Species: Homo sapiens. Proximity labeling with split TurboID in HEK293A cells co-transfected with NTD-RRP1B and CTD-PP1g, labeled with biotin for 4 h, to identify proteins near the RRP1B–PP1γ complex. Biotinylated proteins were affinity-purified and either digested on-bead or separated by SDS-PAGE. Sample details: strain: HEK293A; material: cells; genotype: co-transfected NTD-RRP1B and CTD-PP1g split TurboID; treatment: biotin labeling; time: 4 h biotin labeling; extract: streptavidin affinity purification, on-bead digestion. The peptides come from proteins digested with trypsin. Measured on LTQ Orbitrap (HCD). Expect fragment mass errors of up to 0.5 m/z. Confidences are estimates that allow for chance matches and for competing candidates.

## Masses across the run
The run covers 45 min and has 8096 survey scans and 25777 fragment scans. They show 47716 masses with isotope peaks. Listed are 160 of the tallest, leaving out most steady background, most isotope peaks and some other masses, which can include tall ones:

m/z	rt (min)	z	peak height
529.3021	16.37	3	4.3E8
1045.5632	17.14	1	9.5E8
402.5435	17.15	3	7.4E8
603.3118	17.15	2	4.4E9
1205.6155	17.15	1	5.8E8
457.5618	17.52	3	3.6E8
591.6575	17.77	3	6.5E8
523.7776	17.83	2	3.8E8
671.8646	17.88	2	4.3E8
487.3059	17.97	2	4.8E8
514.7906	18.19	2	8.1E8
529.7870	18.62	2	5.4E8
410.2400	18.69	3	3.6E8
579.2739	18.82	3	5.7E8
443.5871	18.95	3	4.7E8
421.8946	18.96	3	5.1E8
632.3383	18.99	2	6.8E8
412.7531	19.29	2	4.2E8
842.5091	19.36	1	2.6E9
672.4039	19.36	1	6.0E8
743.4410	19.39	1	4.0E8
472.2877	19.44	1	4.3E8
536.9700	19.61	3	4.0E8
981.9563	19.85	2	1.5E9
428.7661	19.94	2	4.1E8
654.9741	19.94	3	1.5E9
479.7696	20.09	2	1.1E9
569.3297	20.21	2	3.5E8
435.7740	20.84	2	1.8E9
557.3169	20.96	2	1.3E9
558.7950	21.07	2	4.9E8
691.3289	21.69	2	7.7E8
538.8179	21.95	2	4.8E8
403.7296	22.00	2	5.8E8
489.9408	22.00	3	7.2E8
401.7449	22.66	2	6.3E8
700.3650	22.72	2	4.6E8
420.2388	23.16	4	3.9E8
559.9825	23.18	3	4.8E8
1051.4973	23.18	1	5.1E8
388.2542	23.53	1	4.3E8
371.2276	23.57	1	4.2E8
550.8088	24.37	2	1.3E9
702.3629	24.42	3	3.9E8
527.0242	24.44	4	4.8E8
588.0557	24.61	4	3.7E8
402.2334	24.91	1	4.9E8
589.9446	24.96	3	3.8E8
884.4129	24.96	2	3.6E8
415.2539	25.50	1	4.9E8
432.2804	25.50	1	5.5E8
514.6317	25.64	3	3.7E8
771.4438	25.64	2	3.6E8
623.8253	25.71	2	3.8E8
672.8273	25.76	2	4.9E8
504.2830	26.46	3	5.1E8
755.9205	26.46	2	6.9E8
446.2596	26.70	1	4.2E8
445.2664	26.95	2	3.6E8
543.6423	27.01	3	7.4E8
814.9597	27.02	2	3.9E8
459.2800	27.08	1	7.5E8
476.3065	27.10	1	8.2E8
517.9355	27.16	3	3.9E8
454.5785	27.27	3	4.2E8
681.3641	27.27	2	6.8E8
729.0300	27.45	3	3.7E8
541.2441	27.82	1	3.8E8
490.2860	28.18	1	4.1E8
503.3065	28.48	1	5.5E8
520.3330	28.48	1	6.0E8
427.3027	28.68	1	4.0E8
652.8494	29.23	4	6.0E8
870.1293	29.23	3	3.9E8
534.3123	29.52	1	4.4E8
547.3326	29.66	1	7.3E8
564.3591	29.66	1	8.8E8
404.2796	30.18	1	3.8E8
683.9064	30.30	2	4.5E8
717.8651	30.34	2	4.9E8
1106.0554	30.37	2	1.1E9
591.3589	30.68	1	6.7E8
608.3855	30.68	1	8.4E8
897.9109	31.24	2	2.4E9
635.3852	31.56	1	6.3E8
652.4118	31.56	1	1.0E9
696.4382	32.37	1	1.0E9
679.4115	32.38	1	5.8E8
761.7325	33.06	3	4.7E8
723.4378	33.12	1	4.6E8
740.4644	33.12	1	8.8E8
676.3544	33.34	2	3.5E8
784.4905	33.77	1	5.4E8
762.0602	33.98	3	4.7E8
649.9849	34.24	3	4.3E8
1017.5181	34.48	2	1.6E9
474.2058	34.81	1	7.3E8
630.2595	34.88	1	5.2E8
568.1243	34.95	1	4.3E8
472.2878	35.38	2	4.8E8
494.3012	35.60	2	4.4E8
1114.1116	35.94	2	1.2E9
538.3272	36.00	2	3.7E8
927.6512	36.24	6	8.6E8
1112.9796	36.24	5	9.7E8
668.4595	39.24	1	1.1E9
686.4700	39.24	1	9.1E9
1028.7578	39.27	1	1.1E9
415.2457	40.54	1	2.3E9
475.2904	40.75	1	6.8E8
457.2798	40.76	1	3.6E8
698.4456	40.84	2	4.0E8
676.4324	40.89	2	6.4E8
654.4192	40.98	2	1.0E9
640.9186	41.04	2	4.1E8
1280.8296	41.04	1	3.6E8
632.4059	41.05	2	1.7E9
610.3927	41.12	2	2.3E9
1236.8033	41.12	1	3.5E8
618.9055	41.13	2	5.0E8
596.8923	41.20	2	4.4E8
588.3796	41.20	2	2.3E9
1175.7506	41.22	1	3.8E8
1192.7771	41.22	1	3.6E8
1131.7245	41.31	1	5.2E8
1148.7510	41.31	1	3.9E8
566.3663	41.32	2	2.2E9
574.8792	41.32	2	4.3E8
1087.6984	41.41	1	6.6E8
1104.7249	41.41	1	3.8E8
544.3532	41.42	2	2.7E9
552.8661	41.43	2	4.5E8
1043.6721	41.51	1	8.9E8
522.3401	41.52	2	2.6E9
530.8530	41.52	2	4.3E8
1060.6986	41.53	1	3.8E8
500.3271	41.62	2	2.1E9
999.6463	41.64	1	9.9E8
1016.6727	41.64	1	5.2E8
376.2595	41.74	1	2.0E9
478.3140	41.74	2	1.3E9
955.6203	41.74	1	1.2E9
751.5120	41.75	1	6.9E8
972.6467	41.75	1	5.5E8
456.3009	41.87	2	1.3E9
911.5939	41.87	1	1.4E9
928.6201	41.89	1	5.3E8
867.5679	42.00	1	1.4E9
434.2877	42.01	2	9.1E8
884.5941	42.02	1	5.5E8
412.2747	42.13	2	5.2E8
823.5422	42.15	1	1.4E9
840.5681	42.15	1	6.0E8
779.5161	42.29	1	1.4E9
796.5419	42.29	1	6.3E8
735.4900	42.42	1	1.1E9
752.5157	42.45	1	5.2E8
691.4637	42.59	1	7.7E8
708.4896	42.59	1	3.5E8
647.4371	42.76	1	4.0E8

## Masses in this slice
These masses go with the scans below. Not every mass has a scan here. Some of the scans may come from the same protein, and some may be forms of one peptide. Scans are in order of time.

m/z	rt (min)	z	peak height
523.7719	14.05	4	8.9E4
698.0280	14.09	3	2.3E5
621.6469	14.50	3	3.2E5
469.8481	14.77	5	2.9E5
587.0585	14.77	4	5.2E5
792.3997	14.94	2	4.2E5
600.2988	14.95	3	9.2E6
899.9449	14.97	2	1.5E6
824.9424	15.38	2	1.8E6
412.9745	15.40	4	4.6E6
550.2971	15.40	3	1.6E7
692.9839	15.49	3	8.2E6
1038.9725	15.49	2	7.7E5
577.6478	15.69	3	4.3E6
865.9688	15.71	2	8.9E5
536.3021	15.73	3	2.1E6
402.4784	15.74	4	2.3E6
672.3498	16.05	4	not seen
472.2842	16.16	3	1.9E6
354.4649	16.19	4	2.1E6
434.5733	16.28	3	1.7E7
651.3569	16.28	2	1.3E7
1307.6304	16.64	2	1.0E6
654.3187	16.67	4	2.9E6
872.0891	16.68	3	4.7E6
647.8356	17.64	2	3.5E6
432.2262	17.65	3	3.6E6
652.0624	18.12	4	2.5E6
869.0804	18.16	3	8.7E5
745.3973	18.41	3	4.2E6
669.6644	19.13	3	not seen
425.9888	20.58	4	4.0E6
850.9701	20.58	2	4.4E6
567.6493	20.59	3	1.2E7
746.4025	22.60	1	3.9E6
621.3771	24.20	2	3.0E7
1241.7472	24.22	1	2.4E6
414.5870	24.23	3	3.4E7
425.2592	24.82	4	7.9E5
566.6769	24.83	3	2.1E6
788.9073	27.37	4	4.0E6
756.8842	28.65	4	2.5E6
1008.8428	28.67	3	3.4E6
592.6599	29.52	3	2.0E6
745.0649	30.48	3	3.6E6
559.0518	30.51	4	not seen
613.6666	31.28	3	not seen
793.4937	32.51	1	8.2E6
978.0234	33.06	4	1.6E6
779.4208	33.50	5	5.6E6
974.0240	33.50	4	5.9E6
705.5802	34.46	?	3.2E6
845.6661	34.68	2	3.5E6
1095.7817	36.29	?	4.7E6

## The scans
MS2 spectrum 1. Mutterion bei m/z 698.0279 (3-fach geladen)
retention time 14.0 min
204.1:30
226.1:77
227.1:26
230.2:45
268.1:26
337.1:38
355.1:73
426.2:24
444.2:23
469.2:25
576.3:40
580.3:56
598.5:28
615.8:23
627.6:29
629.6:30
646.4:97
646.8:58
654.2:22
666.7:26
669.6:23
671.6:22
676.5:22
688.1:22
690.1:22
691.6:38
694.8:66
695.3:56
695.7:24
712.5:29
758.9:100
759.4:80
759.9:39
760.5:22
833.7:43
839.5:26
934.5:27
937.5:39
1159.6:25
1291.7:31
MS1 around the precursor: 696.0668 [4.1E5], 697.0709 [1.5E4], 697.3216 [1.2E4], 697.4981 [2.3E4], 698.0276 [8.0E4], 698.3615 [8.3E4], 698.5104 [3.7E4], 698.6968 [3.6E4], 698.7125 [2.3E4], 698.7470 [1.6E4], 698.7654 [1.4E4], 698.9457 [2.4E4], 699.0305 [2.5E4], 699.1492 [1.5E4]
First choice: TKKPKEPQPEQPQPSTSAN
How sure: probable
Source protein: ATP-dependent RNA helicase DDX24 (DDX24, Q9GZR7)
Peak identities:
m/z 204.1: y2
m/z 230.2: b2
m/z 469.2: b8++
m/z 576.3: y6
m/z 646.4: b11++
m/z 654.2: b18+++
m/z 694.8: b12++
m/z 712.5: b6
m/z 758.9: b13++
m/z 937.5: b8
m/z 1291.7: b11

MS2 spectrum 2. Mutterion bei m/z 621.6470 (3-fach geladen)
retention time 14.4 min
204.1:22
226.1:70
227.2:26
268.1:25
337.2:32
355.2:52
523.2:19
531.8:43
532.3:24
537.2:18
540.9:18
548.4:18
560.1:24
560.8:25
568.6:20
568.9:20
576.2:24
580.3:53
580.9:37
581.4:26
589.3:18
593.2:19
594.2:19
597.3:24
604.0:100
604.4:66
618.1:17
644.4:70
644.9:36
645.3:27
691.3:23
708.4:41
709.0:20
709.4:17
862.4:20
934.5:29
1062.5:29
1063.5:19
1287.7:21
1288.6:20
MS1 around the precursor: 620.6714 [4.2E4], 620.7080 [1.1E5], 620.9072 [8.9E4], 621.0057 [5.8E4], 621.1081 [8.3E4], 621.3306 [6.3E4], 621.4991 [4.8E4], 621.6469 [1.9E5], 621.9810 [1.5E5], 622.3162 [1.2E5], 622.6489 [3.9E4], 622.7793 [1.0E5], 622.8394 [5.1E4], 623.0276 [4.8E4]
Compared with scan 1, the neutral mass is about 229.14 Da lighter. The peaks in common include that scan's y2 and y6. Moved by the same mass, divided by the ion's charge: scan 1's b8 to 708.4 (b6 here), b11 to 1062.5 (b9 here), b11++ to 531.8 (b9++ here), b13++ to 644.4 (b11++ here).
First choice: KPKEPQPEQPQPSTSAN
How sure: probable
Source protein: ATP-dependent RNA helicase DDX24 (DDX24, Q9GZR7)
Peak identities:
m/z 204.1: y2
m/z 226.1: b2
m/z 337.2: b3-NH3
m/z 355.2: b9+++ or b6++
m/z 523.2: b9-NH3++ or b9-H2O++
m/z 531.8: b9++
m/z 576.2: y6
m/z 580.3: b5 or b10++
m/z 644.4: b11++
m/z 708.4: b6
m/z 934.5: b8
m/z 1062.5: b9
m/z 1063.5: b9 13C
m/z 1287.7: b11
m/z 1288.6: b11 13C

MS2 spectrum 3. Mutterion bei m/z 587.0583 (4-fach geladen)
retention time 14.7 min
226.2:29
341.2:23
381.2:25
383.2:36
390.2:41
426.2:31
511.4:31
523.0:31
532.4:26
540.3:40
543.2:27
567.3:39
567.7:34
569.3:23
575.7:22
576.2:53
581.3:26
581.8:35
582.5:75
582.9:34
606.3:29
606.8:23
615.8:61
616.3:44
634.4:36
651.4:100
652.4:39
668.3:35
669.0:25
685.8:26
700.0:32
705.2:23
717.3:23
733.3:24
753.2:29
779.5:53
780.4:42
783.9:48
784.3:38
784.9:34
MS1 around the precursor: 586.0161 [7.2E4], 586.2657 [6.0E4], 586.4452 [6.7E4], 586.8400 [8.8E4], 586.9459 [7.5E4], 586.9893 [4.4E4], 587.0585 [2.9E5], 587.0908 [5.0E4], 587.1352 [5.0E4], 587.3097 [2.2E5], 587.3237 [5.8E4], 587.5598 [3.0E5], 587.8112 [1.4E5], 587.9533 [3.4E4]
First choice: RPATPKKPVGEVHSQFSTGHAN
How sure: probable
Source protein: Proliferation marker protein Ki-67 (MKI67, P46013)
Peak identities:
m/z 226.2: a2
m/z 341.2: y3
m/z 381.2: y4-NH3 or b7-H2O++
m/z 390.2: b7++
m/z 426.2: b4
m/z 543.2: y10++
m/z 569.3: y6-NH3
m/z 581.8: b11++
m/z 582.5: parent-H2O++++
m/z 651.4: b6
m/z 652.4: b6 13C
m/z 685.8: y13++
m/z 733.3: y7
m/z 779.5: b7
m/z 783.9: y15++

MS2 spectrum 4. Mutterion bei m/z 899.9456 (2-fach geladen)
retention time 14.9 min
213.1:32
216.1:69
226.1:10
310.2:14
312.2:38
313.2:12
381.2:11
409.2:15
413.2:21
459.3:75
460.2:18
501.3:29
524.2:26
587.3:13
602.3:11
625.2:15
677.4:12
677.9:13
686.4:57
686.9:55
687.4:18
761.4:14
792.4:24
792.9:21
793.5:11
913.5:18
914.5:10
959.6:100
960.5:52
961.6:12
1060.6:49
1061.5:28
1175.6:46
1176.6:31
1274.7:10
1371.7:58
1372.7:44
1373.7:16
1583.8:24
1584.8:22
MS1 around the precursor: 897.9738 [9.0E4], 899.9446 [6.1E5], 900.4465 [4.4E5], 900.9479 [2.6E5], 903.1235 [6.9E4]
First choice: SQPDPVDTPTSSKPQSK
How sure: confident
Source protein: Proliferation marker protein Ki-67 (MKI67, P46013)
Peak identities:
m/z 216.1: b2
m/z 313.2: b3
m/z 459.3: y4
m/z 460.2: y4 13C
m/z 587.3: y5
m/z 677.4: y13-H2O++
m/z 686.4: y13++
m/z 761.4: y7
m/z 792.4: y15++
m/z 959.6: y9
m/z 960.5: y9 13C
m/z 1060.6: y10
m/z 1061.5: y10 13C
m/z 1175.6: y11
m/z 1176.6: y11 13C
m/z 1274.7: y12
m/z 1371.7: y13
m/z 1372.7: y13 13C
m/z 1583.8: y15
m/z 1584.8: y15 13C

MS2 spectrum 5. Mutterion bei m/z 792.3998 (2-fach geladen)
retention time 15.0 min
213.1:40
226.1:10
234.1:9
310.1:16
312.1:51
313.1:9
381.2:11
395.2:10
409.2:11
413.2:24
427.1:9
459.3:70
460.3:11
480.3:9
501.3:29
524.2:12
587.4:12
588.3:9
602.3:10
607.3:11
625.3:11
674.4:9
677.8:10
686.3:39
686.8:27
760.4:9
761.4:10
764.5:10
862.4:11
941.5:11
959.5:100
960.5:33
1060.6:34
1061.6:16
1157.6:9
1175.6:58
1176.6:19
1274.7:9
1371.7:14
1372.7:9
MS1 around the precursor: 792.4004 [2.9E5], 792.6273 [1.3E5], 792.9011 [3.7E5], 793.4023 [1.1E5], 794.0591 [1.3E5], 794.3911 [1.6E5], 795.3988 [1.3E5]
Against scan 4, this peptide measures about 215.09 Da lighter. The two peak together, so the shorter may have broken off the longer in the ion source. Shared peaks include that scan's y5, y7, y9, y10, y11, y12, y13 and y13++.
First choice: PDPVDTPTSSKPQSK
How sure: confident
Source protein: Proliferation marker protein Ki-67 (MKI67, P46013)
Peak identities:
m/z 213.1: b2
m/z 234.1: y2
m/z 310.1: b3
m/z 381.2: a4 or y7++
m/z 409.2: b4
m/z 459.3: y4
m/z 460.3: y4 13C
m/z 480.3: y9++
m/z 524.2: b5
m/z 587.4: y5
m/z 607.3: b6-H2O
m/z 625.3: b6
m/z 674.4: y6
m/z 686.3: y13++
m/z 761.4: y7
m/z 862.4: y8
m/z 941.5: y9-H2O
m/z 959.5: y9
m/z 960.5: y9 13C
m/z 1060.6: y10
m/z 1061.6: y10 13C
m/z 1157.6: y11-H2O
m/z 1175.6: y11
m/z 1176.6: y11 13C
m/z 1274.7: y12
m/z 1371.7: y13
m/z 1372.7: y13 13C

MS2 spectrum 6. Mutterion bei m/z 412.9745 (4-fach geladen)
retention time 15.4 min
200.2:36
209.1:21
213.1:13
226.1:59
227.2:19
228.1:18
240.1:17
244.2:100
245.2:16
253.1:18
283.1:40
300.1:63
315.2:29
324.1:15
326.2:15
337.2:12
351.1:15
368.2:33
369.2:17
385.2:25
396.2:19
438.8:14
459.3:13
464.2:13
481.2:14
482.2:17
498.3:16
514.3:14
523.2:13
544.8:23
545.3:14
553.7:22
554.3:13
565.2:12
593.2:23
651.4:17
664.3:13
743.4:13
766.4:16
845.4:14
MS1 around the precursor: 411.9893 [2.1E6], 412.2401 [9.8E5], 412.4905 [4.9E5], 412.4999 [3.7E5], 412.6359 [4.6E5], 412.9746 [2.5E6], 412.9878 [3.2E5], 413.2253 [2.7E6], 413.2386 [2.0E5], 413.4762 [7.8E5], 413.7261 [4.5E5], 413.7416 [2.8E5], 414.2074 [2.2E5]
First choice: GQNLLQTQDHAKAPK
How sure: confident
Source protein: Proliferation marker protein Ki-67 (MKI67, P46013)
Peak identities:
m/z 226.1: y2-H2O
m/z 244.2: y2
m/z 283.1: b3-NH3
m/z 300.1: b3
m/z 315.2: y3
m/z 326.2: y6++
m/z 385.2: a4
m/z 396.2: b4-NH3
m/z 498.3: y9++ or a5
m/z 514.3: y5
m/z 651.4: y6
m/z 766.4: y7

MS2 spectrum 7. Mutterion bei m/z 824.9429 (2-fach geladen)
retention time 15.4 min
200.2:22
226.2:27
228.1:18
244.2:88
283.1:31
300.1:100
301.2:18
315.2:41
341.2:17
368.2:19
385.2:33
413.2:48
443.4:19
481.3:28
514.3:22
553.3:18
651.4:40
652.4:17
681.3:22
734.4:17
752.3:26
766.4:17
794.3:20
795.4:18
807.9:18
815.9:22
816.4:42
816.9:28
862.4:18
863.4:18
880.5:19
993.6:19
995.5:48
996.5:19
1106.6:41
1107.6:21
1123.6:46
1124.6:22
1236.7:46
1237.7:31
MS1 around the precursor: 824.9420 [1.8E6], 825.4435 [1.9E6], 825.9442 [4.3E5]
Same neutral mass as scan 6, in a different charge state and at about the same time. The peaks in common include that scan's b3, y2, y3, y5, y6 and y7.
First choice: GQNLLQTQDHAKAPK
How sure: confident
Source protein: Proliferation marker protein Ki-67 (MKI67, P46013)
Peak identities:
m/z 226.2: y2-H2O
m/z 244.2: y2
m/z 283.1: b3-NH3
m/z 300.1: b3
m/z 315.2: y3
m/z 385.2: a4
m/z 413.2: b4
m/z 443.4: y4
m/z 514.3: y5
m/z 553.3: y10-H2O++
m/z 651.4: y6
m/z 652.4: y6 13C
m/z 766.4: y7
m/z 815.9: parent-H2O++
m/z 816.9: parent-NH3++
m/z 995.5: y9
m/z 996.5: y9 13C
m/z 1106.6: y10-NH3
m/z 1107.6: y10-NH3 13C
m/z 1123.6: y10
m/z 1124.6: y10 13C
m/z 1236.7: y11
m/z 1237.7: y11 13C

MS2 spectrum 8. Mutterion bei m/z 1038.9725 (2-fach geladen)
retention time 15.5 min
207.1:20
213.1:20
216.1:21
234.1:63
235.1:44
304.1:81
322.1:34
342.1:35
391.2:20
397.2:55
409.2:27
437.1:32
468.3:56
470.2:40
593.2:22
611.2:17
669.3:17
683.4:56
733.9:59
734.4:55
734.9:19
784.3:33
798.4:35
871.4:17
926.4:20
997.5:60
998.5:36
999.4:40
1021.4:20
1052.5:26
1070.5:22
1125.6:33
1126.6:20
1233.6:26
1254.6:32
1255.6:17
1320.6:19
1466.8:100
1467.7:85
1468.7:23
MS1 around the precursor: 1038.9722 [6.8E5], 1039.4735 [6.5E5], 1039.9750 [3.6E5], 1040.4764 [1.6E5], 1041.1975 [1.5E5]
First choice: SSFSSDPDEKAQDSKAYSK
How sure: confident
Source protein: Proliferation marker protein Ki-67 (MKI67, P46013)
Peak identities:
m/z 216.1: y2-H2O
m/z 234.1: y2
m/z 304.1: b3-H2O
m/z 322.1: b3
m/z 391.2: b4-H2O
m/z 397.2: y3
m/z 409.2: b4
m/z 468.3: y4
m/z 593.2: b6-H2O
m/z 611.2: b6
m/z 683.4: y6
m/z 733.9: y13++
m/z 798.4: y7
m/z 926.4: y8
m/z 997.5: y9
m/z 998.5: y9 13C
m/z 1052.5: a10
m/z 1125.6: y10
m/z 1126.6: y10 13C
m/z 1254.6: y11
m/z 1255.6: y11 13C
m/z 1466.8: y13
m/z 1467.7: y13 13C

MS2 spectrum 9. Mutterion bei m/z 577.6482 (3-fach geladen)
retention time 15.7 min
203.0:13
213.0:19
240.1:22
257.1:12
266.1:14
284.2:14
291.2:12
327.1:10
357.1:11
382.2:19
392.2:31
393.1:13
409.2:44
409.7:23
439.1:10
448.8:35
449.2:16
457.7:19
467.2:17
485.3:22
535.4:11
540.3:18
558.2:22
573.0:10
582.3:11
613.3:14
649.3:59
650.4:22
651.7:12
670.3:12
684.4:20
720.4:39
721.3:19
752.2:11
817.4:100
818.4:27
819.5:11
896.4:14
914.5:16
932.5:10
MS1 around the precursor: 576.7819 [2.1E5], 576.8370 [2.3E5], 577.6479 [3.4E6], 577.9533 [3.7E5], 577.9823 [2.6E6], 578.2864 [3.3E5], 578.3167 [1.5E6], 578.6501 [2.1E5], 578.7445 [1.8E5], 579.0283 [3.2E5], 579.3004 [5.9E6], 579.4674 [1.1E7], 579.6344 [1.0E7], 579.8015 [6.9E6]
First choice: ETAKQKLDPAASVTGSK
How sure: confident
Source protein: Proliferation marker protein Ki-67 (MKI67, P46013)
Peak identities:
m/z 203.0: a2
m/z 213.0: b2-H2O
m/z 284.2: b3-H2O
m/z 291.2: y3
m/z 392.2: y4
m/z 409.2: y9++
m/z 448.8: b8-H2O++
m/z 457.7: b8++ or y10-H2O++
m/z 540.3: b5-H2O
m/z 558.2: b5
m/z 649.3: y7
m/z 650.4: y7 13C
m/z 670.3: b13++
m/z 720.4: y8
m/z 721.3: y8 13C
m/z 817.4: y9
m/z 818.4: y9 13C
m/z 896.4: b8-H2O
m/z 914.5: b8
m/z 932.5: y10

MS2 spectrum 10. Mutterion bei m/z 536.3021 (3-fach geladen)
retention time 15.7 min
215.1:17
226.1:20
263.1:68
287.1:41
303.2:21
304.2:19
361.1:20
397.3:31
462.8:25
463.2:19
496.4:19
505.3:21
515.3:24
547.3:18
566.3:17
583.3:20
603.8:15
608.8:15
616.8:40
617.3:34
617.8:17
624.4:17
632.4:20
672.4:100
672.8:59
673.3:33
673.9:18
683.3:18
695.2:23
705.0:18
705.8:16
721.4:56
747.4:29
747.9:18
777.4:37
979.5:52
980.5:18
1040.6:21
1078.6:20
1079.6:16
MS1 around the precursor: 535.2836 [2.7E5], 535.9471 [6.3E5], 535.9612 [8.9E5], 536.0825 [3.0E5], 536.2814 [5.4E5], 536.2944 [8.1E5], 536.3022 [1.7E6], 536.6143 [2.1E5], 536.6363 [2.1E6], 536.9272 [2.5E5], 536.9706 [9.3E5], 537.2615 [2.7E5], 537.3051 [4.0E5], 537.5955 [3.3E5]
First choice: ITEGKVSGNPQVHIK
How sure: confident
Source protein: Proliferation marker protein Ki-67 (MKI67, P46013)
Peak identities:
m/z 215.1: b2
m/z 361.1: y6++
m/z 397.3: y3
m/z 496.4: y4
m/z 547.3: b11-H2O++
m/z 603.8: y11++
m/z 624.4: y5
m/z 632.4: y12++
m/z 721.4: y6
m/z 747.4: y14++
m/z 979.5: y9
m/z 980.5: y9 13C
m/z 1078.6: y10
m/z 1079.6: y10 13C

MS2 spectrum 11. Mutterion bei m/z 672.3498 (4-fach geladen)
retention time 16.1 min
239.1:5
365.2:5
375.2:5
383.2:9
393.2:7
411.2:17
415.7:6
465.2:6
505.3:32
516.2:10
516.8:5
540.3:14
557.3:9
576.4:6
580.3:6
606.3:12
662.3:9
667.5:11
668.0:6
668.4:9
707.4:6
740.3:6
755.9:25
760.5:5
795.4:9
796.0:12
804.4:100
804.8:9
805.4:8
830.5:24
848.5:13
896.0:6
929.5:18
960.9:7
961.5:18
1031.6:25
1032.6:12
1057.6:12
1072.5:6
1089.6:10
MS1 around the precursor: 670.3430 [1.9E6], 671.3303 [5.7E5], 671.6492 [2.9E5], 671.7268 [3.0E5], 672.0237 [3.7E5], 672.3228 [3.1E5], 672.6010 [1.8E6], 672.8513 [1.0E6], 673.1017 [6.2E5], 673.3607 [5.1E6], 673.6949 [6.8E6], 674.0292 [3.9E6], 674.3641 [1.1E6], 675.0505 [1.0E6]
First choice: NRTPAKVEDAADSATKPENLSSKTR
How sure: probable
Source protein: Proliferation marker protein Ki-67 (MKI67, P46013)
Peak identities:
m/z 516.2: y9++
m/z 540.3: b5
m/z 580.3: y10++
m/z 740.3: y21+++
m/z 804.4: b23+++
m/z 896.0: y17++
m/z 960.9: y18++
m/z 1031.6: y9
m/z 1032.6: y9 13C
m/z 1089.6: b21-H2O++

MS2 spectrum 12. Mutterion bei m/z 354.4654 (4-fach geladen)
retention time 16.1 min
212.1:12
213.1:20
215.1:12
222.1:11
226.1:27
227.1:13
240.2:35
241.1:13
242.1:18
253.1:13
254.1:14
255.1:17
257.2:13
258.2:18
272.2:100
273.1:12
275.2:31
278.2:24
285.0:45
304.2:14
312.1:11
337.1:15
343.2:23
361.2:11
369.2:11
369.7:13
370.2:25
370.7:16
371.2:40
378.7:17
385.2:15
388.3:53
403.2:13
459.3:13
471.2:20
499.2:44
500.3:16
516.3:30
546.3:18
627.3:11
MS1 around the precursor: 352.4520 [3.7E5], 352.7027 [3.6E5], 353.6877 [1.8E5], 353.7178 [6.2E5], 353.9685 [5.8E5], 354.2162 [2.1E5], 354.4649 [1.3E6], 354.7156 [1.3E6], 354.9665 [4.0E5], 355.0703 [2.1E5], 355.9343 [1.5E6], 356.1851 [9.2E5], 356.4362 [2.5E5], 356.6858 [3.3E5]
First choice: RDVQKELSALKK
How sure: confident
Source protein: Proliferation marker protein Ki-67 (MKI67, P46013)
Peak identities:
m/z 254.1: b2-H2O
m/z 255.1: b2-NH3
m/z 257.2: y2-H2O
m/z 258.2: y2-NH3
m/z 272.2: b2
m/z 275.2: y2
m/z 371.2: b3
m/z 378.7: b6++
m/z 388.3: y3
m/z 459.3: y4
m/z 471.2: a4
m/z 499.2: b4
m/z 500.3: b4 13C
m/z 546.3: y5
m/z 627.3: b5

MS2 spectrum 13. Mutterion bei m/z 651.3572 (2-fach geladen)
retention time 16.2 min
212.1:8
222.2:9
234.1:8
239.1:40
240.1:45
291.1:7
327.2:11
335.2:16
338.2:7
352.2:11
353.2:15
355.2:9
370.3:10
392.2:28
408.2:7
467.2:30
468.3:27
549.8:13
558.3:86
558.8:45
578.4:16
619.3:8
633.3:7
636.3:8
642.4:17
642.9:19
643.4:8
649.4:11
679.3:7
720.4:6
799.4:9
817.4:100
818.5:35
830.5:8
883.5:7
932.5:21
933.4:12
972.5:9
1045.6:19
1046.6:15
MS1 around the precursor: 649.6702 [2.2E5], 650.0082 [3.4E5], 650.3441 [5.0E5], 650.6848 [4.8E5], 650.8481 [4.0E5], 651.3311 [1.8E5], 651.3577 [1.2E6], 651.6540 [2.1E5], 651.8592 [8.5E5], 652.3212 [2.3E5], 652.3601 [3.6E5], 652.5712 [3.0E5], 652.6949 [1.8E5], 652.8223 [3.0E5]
Compared with scan 9, this peptide measures about 429.22 Da lighter. Shared peaks include that scan's y3, y4, y7, y8, y9 and y10.
First choice: QKLDPAASVTGSK
How sure: confident
Source protein: Proliferation marker protein Ki-67 (MKI67, P46013)
Peak identities:
m/z 234.1: y2
m/z 239.1: b2-H2O
m/z 240.1: b2-NH3
m/z 291.1: y3
m/z 327.2: b6++
m/z 352.2: b3-H2O
m/z 353.2: b3-NH3
m/z 370.3: b3
m/z 392.2: y4
m/z 467.2: b4-H2O or y10++
m/z 578.4: y6
m/z 636.3: b6-NH3
m/z 642.4: parent-H2O++
m/z 649.4: y7
m/z 720.4: y8
m/z 799.4: y9-H2O
m/z 817.4: y9
m/z 818.5: y9 13C
m/z 932.5: y10
m/z 933.4: y10 13C
m/z 1045.6: y11
m/z 1046.6: y11 13C

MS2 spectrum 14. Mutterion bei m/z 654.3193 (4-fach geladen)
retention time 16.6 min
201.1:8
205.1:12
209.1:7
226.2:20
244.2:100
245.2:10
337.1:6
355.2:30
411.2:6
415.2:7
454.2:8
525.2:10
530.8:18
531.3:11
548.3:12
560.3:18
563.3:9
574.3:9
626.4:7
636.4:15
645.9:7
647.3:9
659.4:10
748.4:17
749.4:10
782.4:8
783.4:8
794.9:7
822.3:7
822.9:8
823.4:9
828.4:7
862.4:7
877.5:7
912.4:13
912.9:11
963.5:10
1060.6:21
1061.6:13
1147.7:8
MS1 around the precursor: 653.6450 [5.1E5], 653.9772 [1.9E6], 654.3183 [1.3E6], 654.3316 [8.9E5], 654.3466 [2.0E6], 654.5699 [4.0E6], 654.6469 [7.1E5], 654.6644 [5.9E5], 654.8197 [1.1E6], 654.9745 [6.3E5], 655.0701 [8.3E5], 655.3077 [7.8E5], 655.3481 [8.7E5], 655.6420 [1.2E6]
First choice: MTSLETKTSDTETEPSKTVSTANR
How sure: probable
Source protein: Proliferation marker protein Ki-67 (MKI67, P46013)
Peak identities:
m/z 205.1: a2
m/z 415.2: b4-H2O
m/z 530.8: y10++
m/z 548.3: y5
m/z 645.9: y12++
m/z 647.3: y6
m/z 748.4: y7
m/z 749.4: y7 13C
m/z 794.9: y22+++
m/z 828.4: y23+++
m/z 862.4: y16++
m/z 912.4: y17++
m/z 963.5: y9
m/z 1060.6: y10
m/z 1061.6: y10 13C

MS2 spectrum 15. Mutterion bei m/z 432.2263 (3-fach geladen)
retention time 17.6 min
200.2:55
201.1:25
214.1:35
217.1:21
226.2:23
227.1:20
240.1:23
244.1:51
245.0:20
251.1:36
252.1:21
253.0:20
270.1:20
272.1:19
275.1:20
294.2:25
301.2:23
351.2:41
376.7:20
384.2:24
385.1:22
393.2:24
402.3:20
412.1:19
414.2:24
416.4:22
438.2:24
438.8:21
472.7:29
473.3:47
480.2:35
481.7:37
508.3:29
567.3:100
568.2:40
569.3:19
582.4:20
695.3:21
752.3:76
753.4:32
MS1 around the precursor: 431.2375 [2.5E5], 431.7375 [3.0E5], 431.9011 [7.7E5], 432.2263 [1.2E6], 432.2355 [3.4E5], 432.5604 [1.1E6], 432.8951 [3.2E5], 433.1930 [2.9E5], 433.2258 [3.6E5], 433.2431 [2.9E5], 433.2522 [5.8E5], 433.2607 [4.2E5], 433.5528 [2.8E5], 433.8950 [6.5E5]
First choice: ESVNLGKSEGFK
How sure: confident
Source protein: Proliferation marker protein Ki-67 (MKI67, P46013)
Peak identities:
m/z 217.1: b2
m/z 294.2: y2
m/z 301.2: b6++
m/z 351.2: y3
m/z 376.7: y7++
m/z 412.1: b4-H2O
m/z 472.7: b9++
m/z 480.2: y4
m/z 567.3: y5
m/z 568.2: y5 13C
m/z 695.3: y6
m/z 752.3: y7
m/z 753.4: y7 13C

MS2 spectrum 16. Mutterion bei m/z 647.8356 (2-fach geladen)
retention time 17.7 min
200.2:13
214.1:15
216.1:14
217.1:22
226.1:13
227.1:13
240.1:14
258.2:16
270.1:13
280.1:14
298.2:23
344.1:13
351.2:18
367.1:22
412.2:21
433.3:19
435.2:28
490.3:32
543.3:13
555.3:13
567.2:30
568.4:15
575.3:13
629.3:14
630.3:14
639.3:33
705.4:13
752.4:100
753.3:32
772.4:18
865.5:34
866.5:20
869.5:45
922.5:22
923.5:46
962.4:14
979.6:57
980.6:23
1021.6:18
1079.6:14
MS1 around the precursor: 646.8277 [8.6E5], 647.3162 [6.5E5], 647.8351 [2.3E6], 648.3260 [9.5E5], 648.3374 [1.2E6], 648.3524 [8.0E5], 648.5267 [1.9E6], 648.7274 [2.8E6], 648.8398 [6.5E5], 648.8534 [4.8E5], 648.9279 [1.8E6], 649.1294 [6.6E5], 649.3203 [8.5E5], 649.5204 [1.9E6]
Same neutral mass as scan 15, at another charge and at about the same time. The peaks in common include scan 15's b2, y3, y5 and y7.
First choice: ESVNLGKSEGFK
How sure: confident
Source protein: Proliferation marker protein Ki-67 (MKI67, P46013)
Peak identities:
m/z 217.1: b2
m/z 298.2: b3-H2O
m/z 351.2: y3
m/z 412.2: b4-H2O
m/z 433.3: y8++
m/z 490.3: y9++
m/z 543.3: b5
m/z 567.2: y5
m/z 568.4: y5 13C
m/z 752.4: y7
m/z 753.3: y7 13C
m/z 865.5: y8
m/z 866.5: y8 13C
m/z 962.4: y9-NH3
m/z 979.6: y9
m/z 980.6: y9 13C

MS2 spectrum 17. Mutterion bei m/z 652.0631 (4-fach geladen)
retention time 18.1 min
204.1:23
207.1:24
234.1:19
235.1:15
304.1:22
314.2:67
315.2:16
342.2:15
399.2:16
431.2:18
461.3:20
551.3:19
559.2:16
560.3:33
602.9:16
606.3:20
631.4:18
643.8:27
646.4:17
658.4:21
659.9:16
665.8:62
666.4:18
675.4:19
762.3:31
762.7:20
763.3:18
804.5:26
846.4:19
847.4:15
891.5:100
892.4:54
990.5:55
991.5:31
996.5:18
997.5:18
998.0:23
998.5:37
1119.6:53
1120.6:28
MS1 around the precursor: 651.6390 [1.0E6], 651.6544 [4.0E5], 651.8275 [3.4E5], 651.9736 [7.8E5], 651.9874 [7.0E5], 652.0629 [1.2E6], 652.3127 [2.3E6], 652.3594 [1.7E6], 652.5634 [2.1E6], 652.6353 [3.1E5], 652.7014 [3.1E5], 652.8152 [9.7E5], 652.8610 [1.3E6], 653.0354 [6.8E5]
Compared with scan 8, this peptide measures about 528.29 Da heavier. Moved by the same mass, divided by the ion's charge: that scan's y2 to 762.3 (y7 here), y4 to 996.5 (y9 here), y13++ to 998.5 (y18++ here).
First choice: SSFSSDPDEKAQDSKAYSKITEGK
How sure: probable
Source protein: Proliferation marker protein Ki-67 (MKI67, P46013)
Peak identities:
m/z 204.1: y2
m/z 304.1: b3-H2O
m/z 606.3: y11++
m/z 631.4: b12-H2O++
m/z 658.4: y6-NH3
m/z 665.8: y18+++
m/z 675.4: y6
m/z 762.3: y7
m/z 996.5: y9
m/z 998.5: y18++

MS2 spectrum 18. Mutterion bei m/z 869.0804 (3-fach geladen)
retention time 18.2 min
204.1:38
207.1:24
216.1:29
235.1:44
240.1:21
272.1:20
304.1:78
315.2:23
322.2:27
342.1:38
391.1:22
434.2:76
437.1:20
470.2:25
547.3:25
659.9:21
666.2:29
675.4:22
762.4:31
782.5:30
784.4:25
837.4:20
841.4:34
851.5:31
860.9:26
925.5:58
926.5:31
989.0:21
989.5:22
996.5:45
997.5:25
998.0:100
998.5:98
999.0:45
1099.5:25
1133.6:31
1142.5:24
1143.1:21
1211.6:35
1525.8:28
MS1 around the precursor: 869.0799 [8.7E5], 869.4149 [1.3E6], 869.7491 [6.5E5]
Same neutral mass as scan 17, in a different charge state and at about the same time. Recurring here: that scan's y2, y6, y7, y9 and y18++.
First choice: SSFSSDPDEKAQDSKAYSKITEGK
How sure: probable
Source protein: Proliferation marker protein Ki-67 (MKI67, P46013)
Peak identities:
m/z 204.1: y2
m/z 304.1: b3-H2O
m/z 315.2: y3-H2O
m/z 322.2: b3
m/z 391.1: b4-H2O
m/z 434.2: y4
m/z 547.3: y5
m/z 675.4: y6
m/z 762.4: y7
m/z 925.5: y8
m/z 926.5: y8 13C
m/z 989.0: y18-H2O++
m/z 996.5: y9
m/z 997.5: y9 13C
m/z 998.0: y18++
m/z 1142.5: y21++
m/z 1211.6: y11
m/z 1525.8: y14

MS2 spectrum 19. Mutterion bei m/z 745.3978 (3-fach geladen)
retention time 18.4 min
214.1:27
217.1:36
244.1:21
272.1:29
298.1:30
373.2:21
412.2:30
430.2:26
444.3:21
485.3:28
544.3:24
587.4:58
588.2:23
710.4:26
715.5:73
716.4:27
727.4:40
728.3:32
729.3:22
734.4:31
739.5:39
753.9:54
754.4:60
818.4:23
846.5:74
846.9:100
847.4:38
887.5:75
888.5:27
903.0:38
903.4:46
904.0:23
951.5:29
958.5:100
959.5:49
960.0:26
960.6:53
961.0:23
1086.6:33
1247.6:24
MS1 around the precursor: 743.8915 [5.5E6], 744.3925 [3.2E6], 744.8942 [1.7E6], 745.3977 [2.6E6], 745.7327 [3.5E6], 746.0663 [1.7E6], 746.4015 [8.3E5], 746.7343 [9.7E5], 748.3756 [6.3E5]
Compared with scan 16, the neutral mass is about 939.51 Da heavier. The peaks in common include scan 16's b2. Shifted by that mass, divided by the ion's charge: that scan's y8++ to 903.4 (y17++ here), y9++ to 960.0 (y18++ here).
First choice: ESVNLGKSEGFKAGDKTLTPR
How sure: confident
Source protein: Proliferation marker protein Ki-67 (MKI67, P46013)
Peak identities:
m/z 217.1: b2
m/z 244.1: y4++
m/z 272.1: y2
m/z 298.1: b3-H2O
m/z 373.2: y3
m/z 412.2: b4-H2O or y11+++
m/z 430.2: b4
m/z 587.4: y5
m/z 588.2: y5 13C
m/z 710.4: y13++ or b7-H2O
m/z 715.5: y6
m/z 716.4: y6 13C
m/z 739.5: parent-H2O+++
m/z 754.4: y14++
m/z 818.4: y15++
m/z 846.9: y16++
m/z 887.5: y8
m/z 888.5: y8 13C
m/z 903.4: y17++
m/z 951.5: y18-NH3++ or y18-H2O++
m/z 958.5: y9
m/z 959.5: y9 13C
m/z 960.0: y18++
m/z 1086.6: y10

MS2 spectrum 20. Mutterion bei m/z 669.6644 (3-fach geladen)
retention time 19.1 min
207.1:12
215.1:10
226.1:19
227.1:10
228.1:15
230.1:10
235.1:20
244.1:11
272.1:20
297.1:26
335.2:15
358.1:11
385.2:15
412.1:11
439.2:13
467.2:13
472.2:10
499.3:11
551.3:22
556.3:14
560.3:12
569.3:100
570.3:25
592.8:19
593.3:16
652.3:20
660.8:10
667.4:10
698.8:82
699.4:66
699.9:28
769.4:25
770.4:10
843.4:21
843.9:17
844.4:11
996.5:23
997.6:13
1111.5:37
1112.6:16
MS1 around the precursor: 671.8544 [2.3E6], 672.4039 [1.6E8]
First choice: SSFSSDPDESEGIPLKRR
How sure: probable
Source protein: a variant or close relative of Proliferation marker protein Ki-67 (MKI67, P46013)
Peak identities:
m/z 335.2: y5++
m/z 592.8: y10++
m/z 660.8: b13-H2O++
m/z 698.8: y12++
m/z 843.4: y15++

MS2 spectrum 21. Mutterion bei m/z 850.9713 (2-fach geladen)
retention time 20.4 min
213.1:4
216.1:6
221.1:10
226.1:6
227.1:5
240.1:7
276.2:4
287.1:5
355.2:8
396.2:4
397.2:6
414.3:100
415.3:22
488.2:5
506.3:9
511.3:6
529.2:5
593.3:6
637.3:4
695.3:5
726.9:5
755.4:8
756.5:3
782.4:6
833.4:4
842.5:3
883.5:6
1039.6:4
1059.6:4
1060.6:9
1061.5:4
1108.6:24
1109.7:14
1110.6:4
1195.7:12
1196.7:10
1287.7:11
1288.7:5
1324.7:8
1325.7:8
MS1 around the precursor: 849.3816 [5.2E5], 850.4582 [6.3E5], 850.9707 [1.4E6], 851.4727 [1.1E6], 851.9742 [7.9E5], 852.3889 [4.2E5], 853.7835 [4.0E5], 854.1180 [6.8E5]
First choice: TFKESPKQILDPAAR
How sure: confident
Source protein: Proliferation marker protein Ki-67 (MKI67, P46013)
Peak identities:
m/z 221.1: a2
m/z 396.2: y4-H2O
m/z 397.2: y4-NH3
m/z 414.3: y4
m/z 415.3: y4 13C
m/z 488.2: b4-H2O
m/z 506.3: b4
m/z 511.3: y5-H2O
m/z 529.2: y5
m/z 593.3: b5
m/z 726.9: y13++
m/z 755.4: y7
m/z 756.5: y7 13C
m/z 883.5: y8
m/z 1059.6: b9
m/z 1108.6: y10
m/z 1109.7: y10 13C
m/z 1195.7: y11
m/z 1196.7: y11 13C
m/z 1287.7: b11
m/z 1288.7: b11 13C
m/z 1324.7: y12
m/z 1325.7: y12 13C

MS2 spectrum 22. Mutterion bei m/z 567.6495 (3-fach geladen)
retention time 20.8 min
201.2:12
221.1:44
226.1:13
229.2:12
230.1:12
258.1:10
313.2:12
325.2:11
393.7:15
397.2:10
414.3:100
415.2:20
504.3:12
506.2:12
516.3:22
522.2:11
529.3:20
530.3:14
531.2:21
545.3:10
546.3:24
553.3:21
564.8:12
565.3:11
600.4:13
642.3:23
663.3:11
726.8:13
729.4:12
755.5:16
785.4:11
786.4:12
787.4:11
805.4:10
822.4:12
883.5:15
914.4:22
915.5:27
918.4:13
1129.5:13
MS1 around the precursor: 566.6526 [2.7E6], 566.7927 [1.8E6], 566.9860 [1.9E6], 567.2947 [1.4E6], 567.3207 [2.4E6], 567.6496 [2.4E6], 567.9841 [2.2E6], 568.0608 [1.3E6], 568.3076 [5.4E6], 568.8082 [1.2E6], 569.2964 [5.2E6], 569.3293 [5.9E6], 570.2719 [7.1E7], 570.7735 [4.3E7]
Same neutral mass as scan 21, at another charge and at about the same time. Shared peaks include that scan's b4, y4, y5, y7, y8 and y13++.
First choice: TFKESPKQILDPAAR
How sure: confident
Source protein: Proliferation marker protein Ki-67 (MKI67, P46013)
Peak identities:
m/z 221.1: a2
m/z 229.2: y2-NH3
m/z 397.2: y4-NH3
m/z 414.3: y4
m/z 415.2: y4 13C
m/z 506.2: b4
m/z 529.3: y5
m/z 565.3: a5
m/z 642.3: y6
m/z 663.3: y12++
m/z 726.8: y13++
m/z 755.5: y7
m/z 883.5: y8

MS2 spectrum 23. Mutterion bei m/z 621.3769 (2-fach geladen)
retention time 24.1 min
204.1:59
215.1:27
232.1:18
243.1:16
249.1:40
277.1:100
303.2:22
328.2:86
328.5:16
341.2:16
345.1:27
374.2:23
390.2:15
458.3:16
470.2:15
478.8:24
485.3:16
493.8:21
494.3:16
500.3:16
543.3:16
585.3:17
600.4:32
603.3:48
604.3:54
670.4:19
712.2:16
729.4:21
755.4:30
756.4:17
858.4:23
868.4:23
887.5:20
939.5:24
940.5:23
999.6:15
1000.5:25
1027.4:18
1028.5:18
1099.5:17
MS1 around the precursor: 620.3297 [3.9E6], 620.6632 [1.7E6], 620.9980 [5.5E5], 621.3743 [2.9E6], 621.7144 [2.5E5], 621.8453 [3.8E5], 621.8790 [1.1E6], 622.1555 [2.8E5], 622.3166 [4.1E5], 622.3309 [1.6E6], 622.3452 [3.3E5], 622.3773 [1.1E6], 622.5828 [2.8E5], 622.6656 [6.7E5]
First choice: VGVKEELLAVGK
How sure: confident
Source protein: Proliferation marker protein Ki-67 (MKI67, P46013)
Peak identities:
m/z 204.1: y2
m/z 303.2: y3
m/z 374.2: y4
m/z 470.2: y5-NH3 or b9++
m/z 485.3: a5
m/z 493.8: y9++
m/z 543.3: y10++
m/z 600.4: y6
m/z 729.4: y7
m/z 755.4: b7
m/z 756.4: b7 13C
m/z 858.4: y8
m/z 868.4: b8
m/z 939.5: b9

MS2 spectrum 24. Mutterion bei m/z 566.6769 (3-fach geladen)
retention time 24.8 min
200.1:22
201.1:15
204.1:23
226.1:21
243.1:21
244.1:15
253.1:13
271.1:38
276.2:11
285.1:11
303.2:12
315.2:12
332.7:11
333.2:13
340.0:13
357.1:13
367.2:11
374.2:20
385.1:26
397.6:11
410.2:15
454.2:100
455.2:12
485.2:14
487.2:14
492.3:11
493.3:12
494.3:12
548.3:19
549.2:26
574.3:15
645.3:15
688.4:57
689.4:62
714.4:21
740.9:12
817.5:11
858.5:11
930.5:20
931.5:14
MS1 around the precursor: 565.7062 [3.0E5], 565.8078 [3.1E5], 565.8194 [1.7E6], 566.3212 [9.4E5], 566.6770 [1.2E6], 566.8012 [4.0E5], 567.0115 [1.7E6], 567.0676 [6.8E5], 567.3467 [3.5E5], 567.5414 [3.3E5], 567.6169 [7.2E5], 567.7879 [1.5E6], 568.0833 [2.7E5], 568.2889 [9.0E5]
Compared with scan 23, this peptide measures about 456.27 Da heavier. The peaks in common include scan 23's y2, y3, y4 and y8.
First choice: ASLGKVGVKEELLAVGK
How sure: confident
Source protein: Proliferation marker protein Ki-67 (MKI67, P46013)
Peak identities:
m/z 204.1: y2
m/z 285.1: y3-H2O
m/z 303.2: y3
m/z 367.2: b11+++
m/z 374.2: y4
m/z 487.2: y5
m/z 689.4: b14-H2O++
m/z 714.4: y14++
m/z 858.5: y8

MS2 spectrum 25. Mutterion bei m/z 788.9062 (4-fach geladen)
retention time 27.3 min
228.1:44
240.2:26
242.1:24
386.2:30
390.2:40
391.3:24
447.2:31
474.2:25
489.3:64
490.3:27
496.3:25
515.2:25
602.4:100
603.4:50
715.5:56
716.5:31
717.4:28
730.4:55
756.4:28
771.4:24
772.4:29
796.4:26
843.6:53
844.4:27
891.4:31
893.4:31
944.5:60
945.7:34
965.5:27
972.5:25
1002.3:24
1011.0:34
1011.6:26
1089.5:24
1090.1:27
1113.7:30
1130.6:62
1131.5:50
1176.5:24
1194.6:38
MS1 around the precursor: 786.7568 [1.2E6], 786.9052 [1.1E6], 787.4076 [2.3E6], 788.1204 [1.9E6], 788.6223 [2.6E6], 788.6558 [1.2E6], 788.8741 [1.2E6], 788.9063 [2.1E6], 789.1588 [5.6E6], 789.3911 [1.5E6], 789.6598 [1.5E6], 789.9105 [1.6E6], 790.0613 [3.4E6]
First choice: KSGLQTDYATEKESADGLQGETQLLVSRK
How sure: probable
Source protein: Proliferation marker protein Ki-67 (MKI67, P46013)
Peak identities:
m/z 386.2: b4
m/z 390.2: y3
m/z 447.2: b8++
m/z 489.3: y4
m/z 490.3: y4 13C
m/z 496.3: b5-H2O
m/z 515.2: y14+++
m/z 602.4: y5
m/z 603.4: y5 13C
m/z 715.5: y6
m/z 716.5: y6 13C
m/z 730.4: b7 or y20+++
m/z 772.4: y14++
m/z 796.4: b15-H2O++
m/z 843.6: y7
m/z 891.4: b17++
m/z 893.4: b8
m/z 944.5: y8
m/z 945.7: y8 13C
m/z 1130.6: y10
m/z 1131.5: y10 13C
m/z 1176.5: b11-H2O
m/z 1194.6: b11

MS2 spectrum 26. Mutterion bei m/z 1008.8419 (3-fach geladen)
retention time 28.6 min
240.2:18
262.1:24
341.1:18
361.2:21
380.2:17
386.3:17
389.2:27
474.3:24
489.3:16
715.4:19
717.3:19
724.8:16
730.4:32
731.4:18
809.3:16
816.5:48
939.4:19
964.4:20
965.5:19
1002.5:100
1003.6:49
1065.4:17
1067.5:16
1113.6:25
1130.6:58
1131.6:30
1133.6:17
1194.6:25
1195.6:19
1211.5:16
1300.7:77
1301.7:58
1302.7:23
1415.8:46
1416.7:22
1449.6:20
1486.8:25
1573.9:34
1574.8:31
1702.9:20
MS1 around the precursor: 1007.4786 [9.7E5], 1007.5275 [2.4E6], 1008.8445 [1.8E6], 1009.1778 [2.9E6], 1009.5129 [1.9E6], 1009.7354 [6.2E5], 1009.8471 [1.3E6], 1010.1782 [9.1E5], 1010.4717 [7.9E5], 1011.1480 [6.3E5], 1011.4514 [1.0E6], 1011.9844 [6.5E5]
Compared with scan 25, the neutral mass is about 128.09 Da lighter. The peaks in common include that scan's b4 and b11. Moved by the same mass: that scan's y3 to 262.1 (y2 here), y4 to 361.2 (y3 here), y5 to 474.3 (y4 here), y7 to 715.4 (y6 here), y8 to 816.5 (y7 here).
First choice: KSGLQTDYATEKESADGLQGETQLLVSR
How sure: confident
Source protein: Proliferation marker protein Ki-67 (MKI67, P46013)
Peak identities:
m/z 262.1: y2
m/z 361.2: y3
m/z 386.3: b4
m/z 474.3: y4
m/z 715.4: y6
m/z 730.4: b7
m/z 731.4: b7 13C
m/z 816.5: y7
m/z 939.4: b18-H2O++ or b18-NH3++
m/z 964.4: b9
m/z 1002.5: y9
m/z 1003.6: y9 13C
m/z 1065.4: b10
m/z 1113.6: y10-NH3
m/z 1130.6: y10
m/z 1131.6: y10 13C
m/z 1194.6: b11
m/z 1195.6: b11 13C
m/z 1300.7: y12
m/z 1301.7: y12 13C
m/z 1415.8: y13
m/z 1416.7: y13 13C
m/z 1486.8: y14
m/z 1573.9: y15
m/z 1574.8: y15 13C
m/z 1702.9: y16

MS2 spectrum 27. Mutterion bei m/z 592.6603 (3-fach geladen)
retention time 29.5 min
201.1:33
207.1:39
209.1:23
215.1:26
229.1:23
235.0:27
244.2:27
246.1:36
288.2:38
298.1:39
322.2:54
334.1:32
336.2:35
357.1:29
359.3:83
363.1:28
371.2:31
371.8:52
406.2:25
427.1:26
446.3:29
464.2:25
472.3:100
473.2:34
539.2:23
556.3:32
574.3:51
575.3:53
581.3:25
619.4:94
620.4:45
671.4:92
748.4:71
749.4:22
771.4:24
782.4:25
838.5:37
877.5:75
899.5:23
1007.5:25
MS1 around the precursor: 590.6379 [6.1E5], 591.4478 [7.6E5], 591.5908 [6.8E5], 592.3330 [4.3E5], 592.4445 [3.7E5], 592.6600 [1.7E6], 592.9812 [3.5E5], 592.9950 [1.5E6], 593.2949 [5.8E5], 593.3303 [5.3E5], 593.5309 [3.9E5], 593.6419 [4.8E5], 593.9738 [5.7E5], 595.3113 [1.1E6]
First choice: SLRKADVEEEFLALR
How sure: confident
Source protein: Proliferation marker protein Ki-67 (MKI67, P46013)
Peak identities:
m/z 201.1: b2
m/z 288.2: y2
m/z 336.2: b6++
m/z 357.1: b3
m/z 359.3: y3
m/z 472.3: y4
m/z 473.2: y4 13C
m/z 556.3: b5
m/z 619.4: y5
m/z 620.4: y5 13C
m/z 671.4: b6
m/z 748.4: y6
m/z 749.4: y6 13C
m/z 877.5: y7
m/z 899.5: b8

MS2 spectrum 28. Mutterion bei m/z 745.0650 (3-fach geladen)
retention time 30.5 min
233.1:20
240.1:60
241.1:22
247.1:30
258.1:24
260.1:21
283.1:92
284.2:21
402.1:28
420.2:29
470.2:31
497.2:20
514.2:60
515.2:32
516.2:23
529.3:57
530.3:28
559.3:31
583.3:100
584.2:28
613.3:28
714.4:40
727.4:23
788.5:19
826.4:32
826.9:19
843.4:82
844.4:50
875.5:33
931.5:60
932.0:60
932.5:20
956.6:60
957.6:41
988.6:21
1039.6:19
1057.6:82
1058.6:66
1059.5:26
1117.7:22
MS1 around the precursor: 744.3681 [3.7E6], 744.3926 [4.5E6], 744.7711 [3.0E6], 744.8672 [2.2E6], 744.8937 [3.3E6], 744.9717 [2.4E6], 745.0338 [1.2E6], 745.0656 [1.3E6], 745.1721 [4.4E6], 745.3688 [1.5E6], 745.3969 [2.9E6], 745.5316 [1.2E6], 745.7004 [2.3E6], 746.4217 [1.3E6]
First choice: NAADPISGDFKEISSVKLVSR
How sure: probable
Source protein: Proliferation marker protein Ki-67 (MKI67, P46013)
Peak identities:
m/z 788.5: y7
m/z 826.4: y15++
m/z 875.5: y8
m/z 931.5: y17++
m/z 988.6: y9 or b10
m/z 1117.7: y10

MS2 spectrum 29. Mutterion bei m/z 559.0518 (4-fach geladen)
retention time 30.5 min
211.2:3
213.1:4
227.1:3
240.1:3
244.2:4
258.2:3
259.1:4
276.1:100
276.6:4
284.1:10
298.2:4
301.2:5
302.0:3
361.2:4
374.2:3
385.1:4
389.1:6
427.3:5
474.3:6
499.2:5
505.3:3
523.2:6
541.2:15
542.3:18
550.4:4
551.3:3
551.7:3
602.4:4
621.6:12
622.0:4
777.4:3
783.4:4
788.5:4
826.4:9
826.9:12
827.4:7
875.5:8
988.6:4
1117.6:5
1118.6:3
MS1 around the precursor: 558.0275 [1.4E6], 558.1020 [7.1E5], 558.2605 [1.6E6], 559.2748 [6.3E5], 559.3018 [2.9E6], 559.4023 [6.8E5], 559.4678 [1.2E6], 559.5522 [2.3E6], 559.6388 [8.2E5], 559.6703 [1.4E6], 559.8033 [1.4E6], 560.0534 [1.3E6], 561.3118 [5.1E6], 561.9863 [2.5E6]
The same neutral mass as scan 28, in a different charge state and at about the same time. Recurring here: scan 28's y7, y8, y10 and y15++.
First choice: NAADPISGDFKEISSVKLVSR
How sure: confident
Source protein: Proliferation marker protein Ki-67 (MKI67, P46013)
Peak identities:
m/z 240.1: b3-NH3
m/z 244.2: y2-H2O
m/z 361.2: y3
m/z 474.3: y4
m/z 602.4: y5
m/z 621.6: y17+++
m/z 788.5: y7
m/z 826.9: y15++
m/z 875.5: y8
m/z 1117.6: y10
m/z 1118.6: y10 13C

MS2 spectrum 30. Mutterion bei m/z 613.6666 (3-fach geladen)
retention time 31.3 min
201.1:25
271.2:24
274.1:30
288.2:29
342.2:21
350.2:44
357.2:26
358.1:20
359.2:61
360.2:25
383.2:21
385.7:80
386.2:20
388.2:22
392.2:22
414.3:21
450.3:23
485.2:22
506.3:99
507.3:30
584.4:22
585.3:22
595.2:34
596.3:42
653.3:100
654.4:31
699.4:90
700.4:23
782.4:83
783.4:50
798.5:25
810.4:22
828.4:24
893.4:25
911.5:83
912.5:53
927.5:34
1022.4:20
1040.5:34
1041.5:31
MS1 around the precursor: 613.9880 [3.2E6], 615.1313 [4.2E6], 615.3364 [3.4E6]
First choice: SLRKVDVEEEFFALR with an M+1 precursor
How sure: confident
Source protein: Proliferation marker protein Ki-67 (MKI67, P46013)
Peak identities:
m/z 201.1: b2
m/z 271.2: y2-NH3
m/z 288.2: y2
m/z 342.2: y3-NH3
m/z 350.2: b6++
m/z 357.2: b3
m/z 359.2: y3
m/z 485.2: b4
m/z 506.3: y4
m/z 507.3: y4 13C
m/z 584.4: b5
m/z 653.3: y5
m/z 654.4: y5 13C
m/z 699.4: b6
m/z 700.4: b6 13C
m/z 782.4: y6
m/z 783.4: y6 13C
m/z 798.5: b7
m/z 810.4: y13-H2O++
m/z 893.4: y7-H2O
m/z 911.5: y7
m/z 912.5: y7 13C
m/z 927.5: b8
m/z 1022.4: y8-H2O
m/z 1040.5: y8

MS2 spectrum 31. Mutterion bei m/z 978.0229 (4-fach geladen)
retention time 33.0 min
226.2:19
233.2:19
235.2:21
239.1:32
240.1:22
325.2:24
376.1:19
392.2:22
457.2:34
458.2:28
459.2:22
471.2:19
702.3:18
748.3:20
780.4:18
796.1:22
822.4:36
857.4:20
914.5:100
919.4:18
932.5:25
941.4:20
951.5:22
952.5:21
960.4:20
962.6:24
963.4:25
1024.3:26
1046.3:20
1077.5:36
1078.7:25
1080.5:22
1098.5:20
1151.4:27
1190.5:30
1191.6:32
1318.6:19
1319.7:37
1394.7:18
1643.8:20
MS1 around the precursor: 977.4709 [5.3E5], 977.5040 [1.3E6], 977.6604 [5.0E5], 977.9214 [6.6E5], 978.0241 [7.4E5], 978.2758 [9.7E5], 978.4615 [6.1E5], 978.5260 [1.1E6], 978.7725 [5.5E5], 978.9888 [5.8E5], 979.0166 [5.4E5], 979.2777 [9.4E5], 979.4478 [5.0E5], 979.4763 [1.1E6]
First choice: AM[Oxidation]HTPKPSVGEEKDIIIFVGTPVQKLDLTENLTGSK
How sure: probable
Source protein: Proliferation marker protein Ki-67 (MKI67, P46013)
Peak identities:
m/z 392.2: y4
m/z 457.2: b4
m/z 748.3: y7
m/z 796.1: y22+++
m/z 962.6: y9
m/z 963.4: y26+++
m/z 1024.3: y19++
m/z 1046.3: b19-H2O++
m/z 1077.5: y10
m/z 1078.7: y10 13C
m/z 1080.5: y20++
m/z 1190.5: y11
m/z 1318.6: y12

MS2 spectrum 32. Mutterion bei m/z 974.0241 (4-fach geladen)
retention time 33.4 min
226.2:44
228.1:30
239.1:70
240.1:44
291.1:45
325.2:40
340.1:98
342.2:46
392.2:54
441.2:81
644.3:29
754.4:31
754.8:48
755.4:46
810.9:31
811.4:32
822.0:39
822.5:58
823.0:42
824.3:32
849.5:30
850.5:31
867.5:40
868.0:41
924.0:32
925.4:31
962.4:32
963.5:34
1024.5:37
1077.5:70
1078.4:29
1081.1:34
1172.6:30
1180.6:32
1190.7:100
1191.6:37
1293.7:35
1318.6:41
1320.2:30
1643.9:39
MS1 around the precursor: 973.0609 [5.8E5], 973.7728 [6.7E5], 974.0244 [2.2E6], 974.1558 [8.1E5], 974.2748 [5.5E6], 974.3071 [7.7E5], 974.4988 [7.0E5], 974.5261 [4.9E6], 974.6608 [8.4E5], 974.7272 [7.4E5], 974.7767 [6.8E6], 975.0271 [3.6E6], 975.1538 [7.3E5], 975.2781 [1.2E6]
Compared with scan 31, this peptide measures about 16.00 Da lighter. Shared peaks include scan 31's y4, y9, y10, y11, y12, y19++ and y26+++. Moved by the same mass: scan 31's b4 to 441.2.
First choice: AMHTPKPSVGEEKDIIIFVGTPVQKLDLTENLTGSK
How sure: probable
Source protein: Proliferation marker protein Ki-67 (MKI67, P46013)
Peak identities:
m/z 291.1: y3
m/z 340.1: b3
m/z 392.2: y4
m/z 441.2: b4
m/z 754.8: b14++
m/z 811.4: b15++
m/z 822.0: y15++
m/z 849.5: y8
m/z 850.5: b8
m/z 867.5: b16++
m/z 924.0: b17++
m/z 962.4: y9
m/z 963.5: y26+++
m/z 1024.5: y19++
m/z 1077.5: y10
m/z 1078.4: y10 13C
m/z 1081.1: y20++
m/z 1172.6: y11-H2O
m/z 1190.7: y11
m/z 1191.6: y11 13C
m/z 1318.6: y12

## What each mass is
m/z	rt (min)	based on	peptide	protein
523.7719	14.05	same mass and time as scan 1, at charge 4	TKKPKEPQPEQPQPSTSAN	DDX24
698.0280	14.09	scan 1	TKKPKEPQPEQPQPSTSAN	DDX24
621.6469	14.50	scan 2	KPKEPQPEQPQPSTSAN	DDX24
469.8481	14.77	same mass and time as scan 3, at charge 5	RPATPKKPVGEVHSQFSTGHAN	MKI67
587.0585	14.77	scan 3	RPATPKKPVGEVHSQFSTGHAN	MKI67
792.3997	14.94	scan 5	PDPVDTPTSSKPQSK	MKI67
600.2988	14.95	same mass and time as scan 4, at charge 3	SQPDPVDTPTSSKPQSK	MKI67
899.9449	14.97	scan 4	SQPDPVDTPTSSKPQSK	MKI67
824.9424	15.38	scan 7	GQNLLQTQDHAKAPK	MKI67
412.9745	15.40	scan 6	GQNLLQTQDHAKAPK	MKI67
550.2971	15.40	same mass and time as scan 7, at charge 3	GQNLLQTQDHAKAPK	MKI67
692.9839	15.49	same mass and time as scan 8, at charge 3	SSFSSDPDEKAQDSKAYSK	MKI67
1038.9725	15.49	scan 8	SSFSSDPDEKAQDSKAYSK	MKI67
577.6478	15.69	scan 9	ETAKQKLDPAASVTGSK	MKI67
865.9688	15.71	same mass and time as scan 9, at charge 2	ETAKQKLDPAASVTGSK	MKI67
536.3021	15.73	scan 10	ITEGKVSGNPQVHIK	MKI67
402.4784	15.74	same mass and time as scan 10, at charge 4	ITEGKVSGNPQVHIK	MKI67
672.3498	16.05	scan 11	NRTPAKVEDAADSATKPENLSSKTR	MKI67
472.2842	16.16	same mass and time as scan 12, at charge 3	RDVQKELSALKK	MKI67
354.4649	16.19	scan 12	RDVQKELSALKK	MKI67
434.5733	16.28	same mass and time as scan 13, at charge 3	QKLDPAASVTGSK	MKI67
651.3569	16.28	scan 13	QKLDPAASVTGSK	MKI67
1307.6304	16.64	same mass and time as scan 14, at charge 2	MTSLETKTSDTETEPSKTVSTANR	MKI67
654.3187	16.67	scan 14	MTSLETKTSDTETEPSKTVSTANR	MKI67
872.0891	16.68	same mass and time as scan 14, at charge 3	MTSLETKTSDTETEPSKTVSTANR	MKI67
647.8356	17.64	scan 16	ESVNLGKSEGFK	MKI67
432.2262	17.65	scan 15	ESVNLGKSEGFK	MKI67
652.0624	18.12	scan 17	SSFSSDPDEKAQDSKAYSKITEGK	MKI67
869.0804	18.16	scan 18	SSFSSDPDEKAQDSKAYSKITEGK	MKI67
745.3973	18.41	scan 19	ESVNLGKSEGFKAGDKTLTPR	MKI67
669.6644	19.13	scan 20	SSFSSDPDESEGIPLKRR	a variant or close relative of MKI67
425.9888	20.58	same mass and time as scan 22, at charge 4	TFKESPKQILDPAAR	MKI67
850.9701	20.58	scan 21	TFKESPKQILDPAAR	MKI67
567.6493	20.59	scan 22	TFKESPKQILDPAAR	MKI67
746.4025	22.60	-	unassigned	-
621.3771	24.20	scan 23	VGVKEELLAVGK	MKI67
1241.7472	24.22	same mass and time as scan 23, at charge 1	VGVKEELLAVGK	MKI67
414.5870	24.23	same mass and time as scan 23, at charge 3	VGVKEELLAVGK	MKI67
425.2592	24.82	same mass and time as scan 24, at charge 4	ASLGKVGVKEELLAVGK	MKI67
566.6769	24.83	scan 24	ASLGKVGVKEELLAVGK	MKI67
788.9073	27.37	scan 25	KSGLQTDYATEKESADGLQGETQLLVSRK	MKI67
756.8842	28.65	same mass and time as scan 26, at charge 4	KSGLQTDYATEKESADGLQGETQLLVSR	MKI67
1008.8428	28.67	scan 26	KSGLQTDYATEKESADGLQGETQLLVSR	MKI67
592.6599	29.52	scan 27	SLRKADVEEEFLALR	MKI67
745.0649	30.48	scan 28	NAADPISGDFKEISSVKLVSR	MKI67
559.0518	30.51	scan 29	NAADPISGDFKEISSVKLVSR	MKI67
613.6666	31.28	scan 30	SLRKVDVEEEFFALR with an M+1 precursor	MKI67
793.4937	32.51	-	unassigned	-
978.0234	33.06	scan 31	AM[Oxidation]HTPKPSVGEEKDIIIFVGTPVQKLDLTENLTGSK	MKI67
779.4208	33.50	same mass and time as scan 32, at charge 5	AMHTPKPSVGEEKDIIIFVGTPVQKLDLTENLTGSK	MKI67
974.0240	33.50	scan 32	AMHTPKPSVGEEKDIIIFVGTPVQKLDLTENLTGSK	MKI67
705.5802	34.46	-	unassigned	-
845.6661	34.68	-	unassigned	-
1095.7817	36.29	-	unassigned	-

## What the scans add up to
- Scans 1 and 2: 2 peptides of ATP-dependent RNA helicase DDX24 (DDX24, Q9GZR7). These scans cover residues 841-859 of its 859 residues.
- Scans 3, 4, 5, 6, 7, 8, 9, 10, 11, 12, 13, 14, 15, 16, 17, 18, 19, 20, 21, 22, 23, 24, 25, 26, 27, 28, 29, 30, 31 and 32: 24 peptides of Proliferation marker protein Ki-67 (MKI67, P46013) or of its close relatives.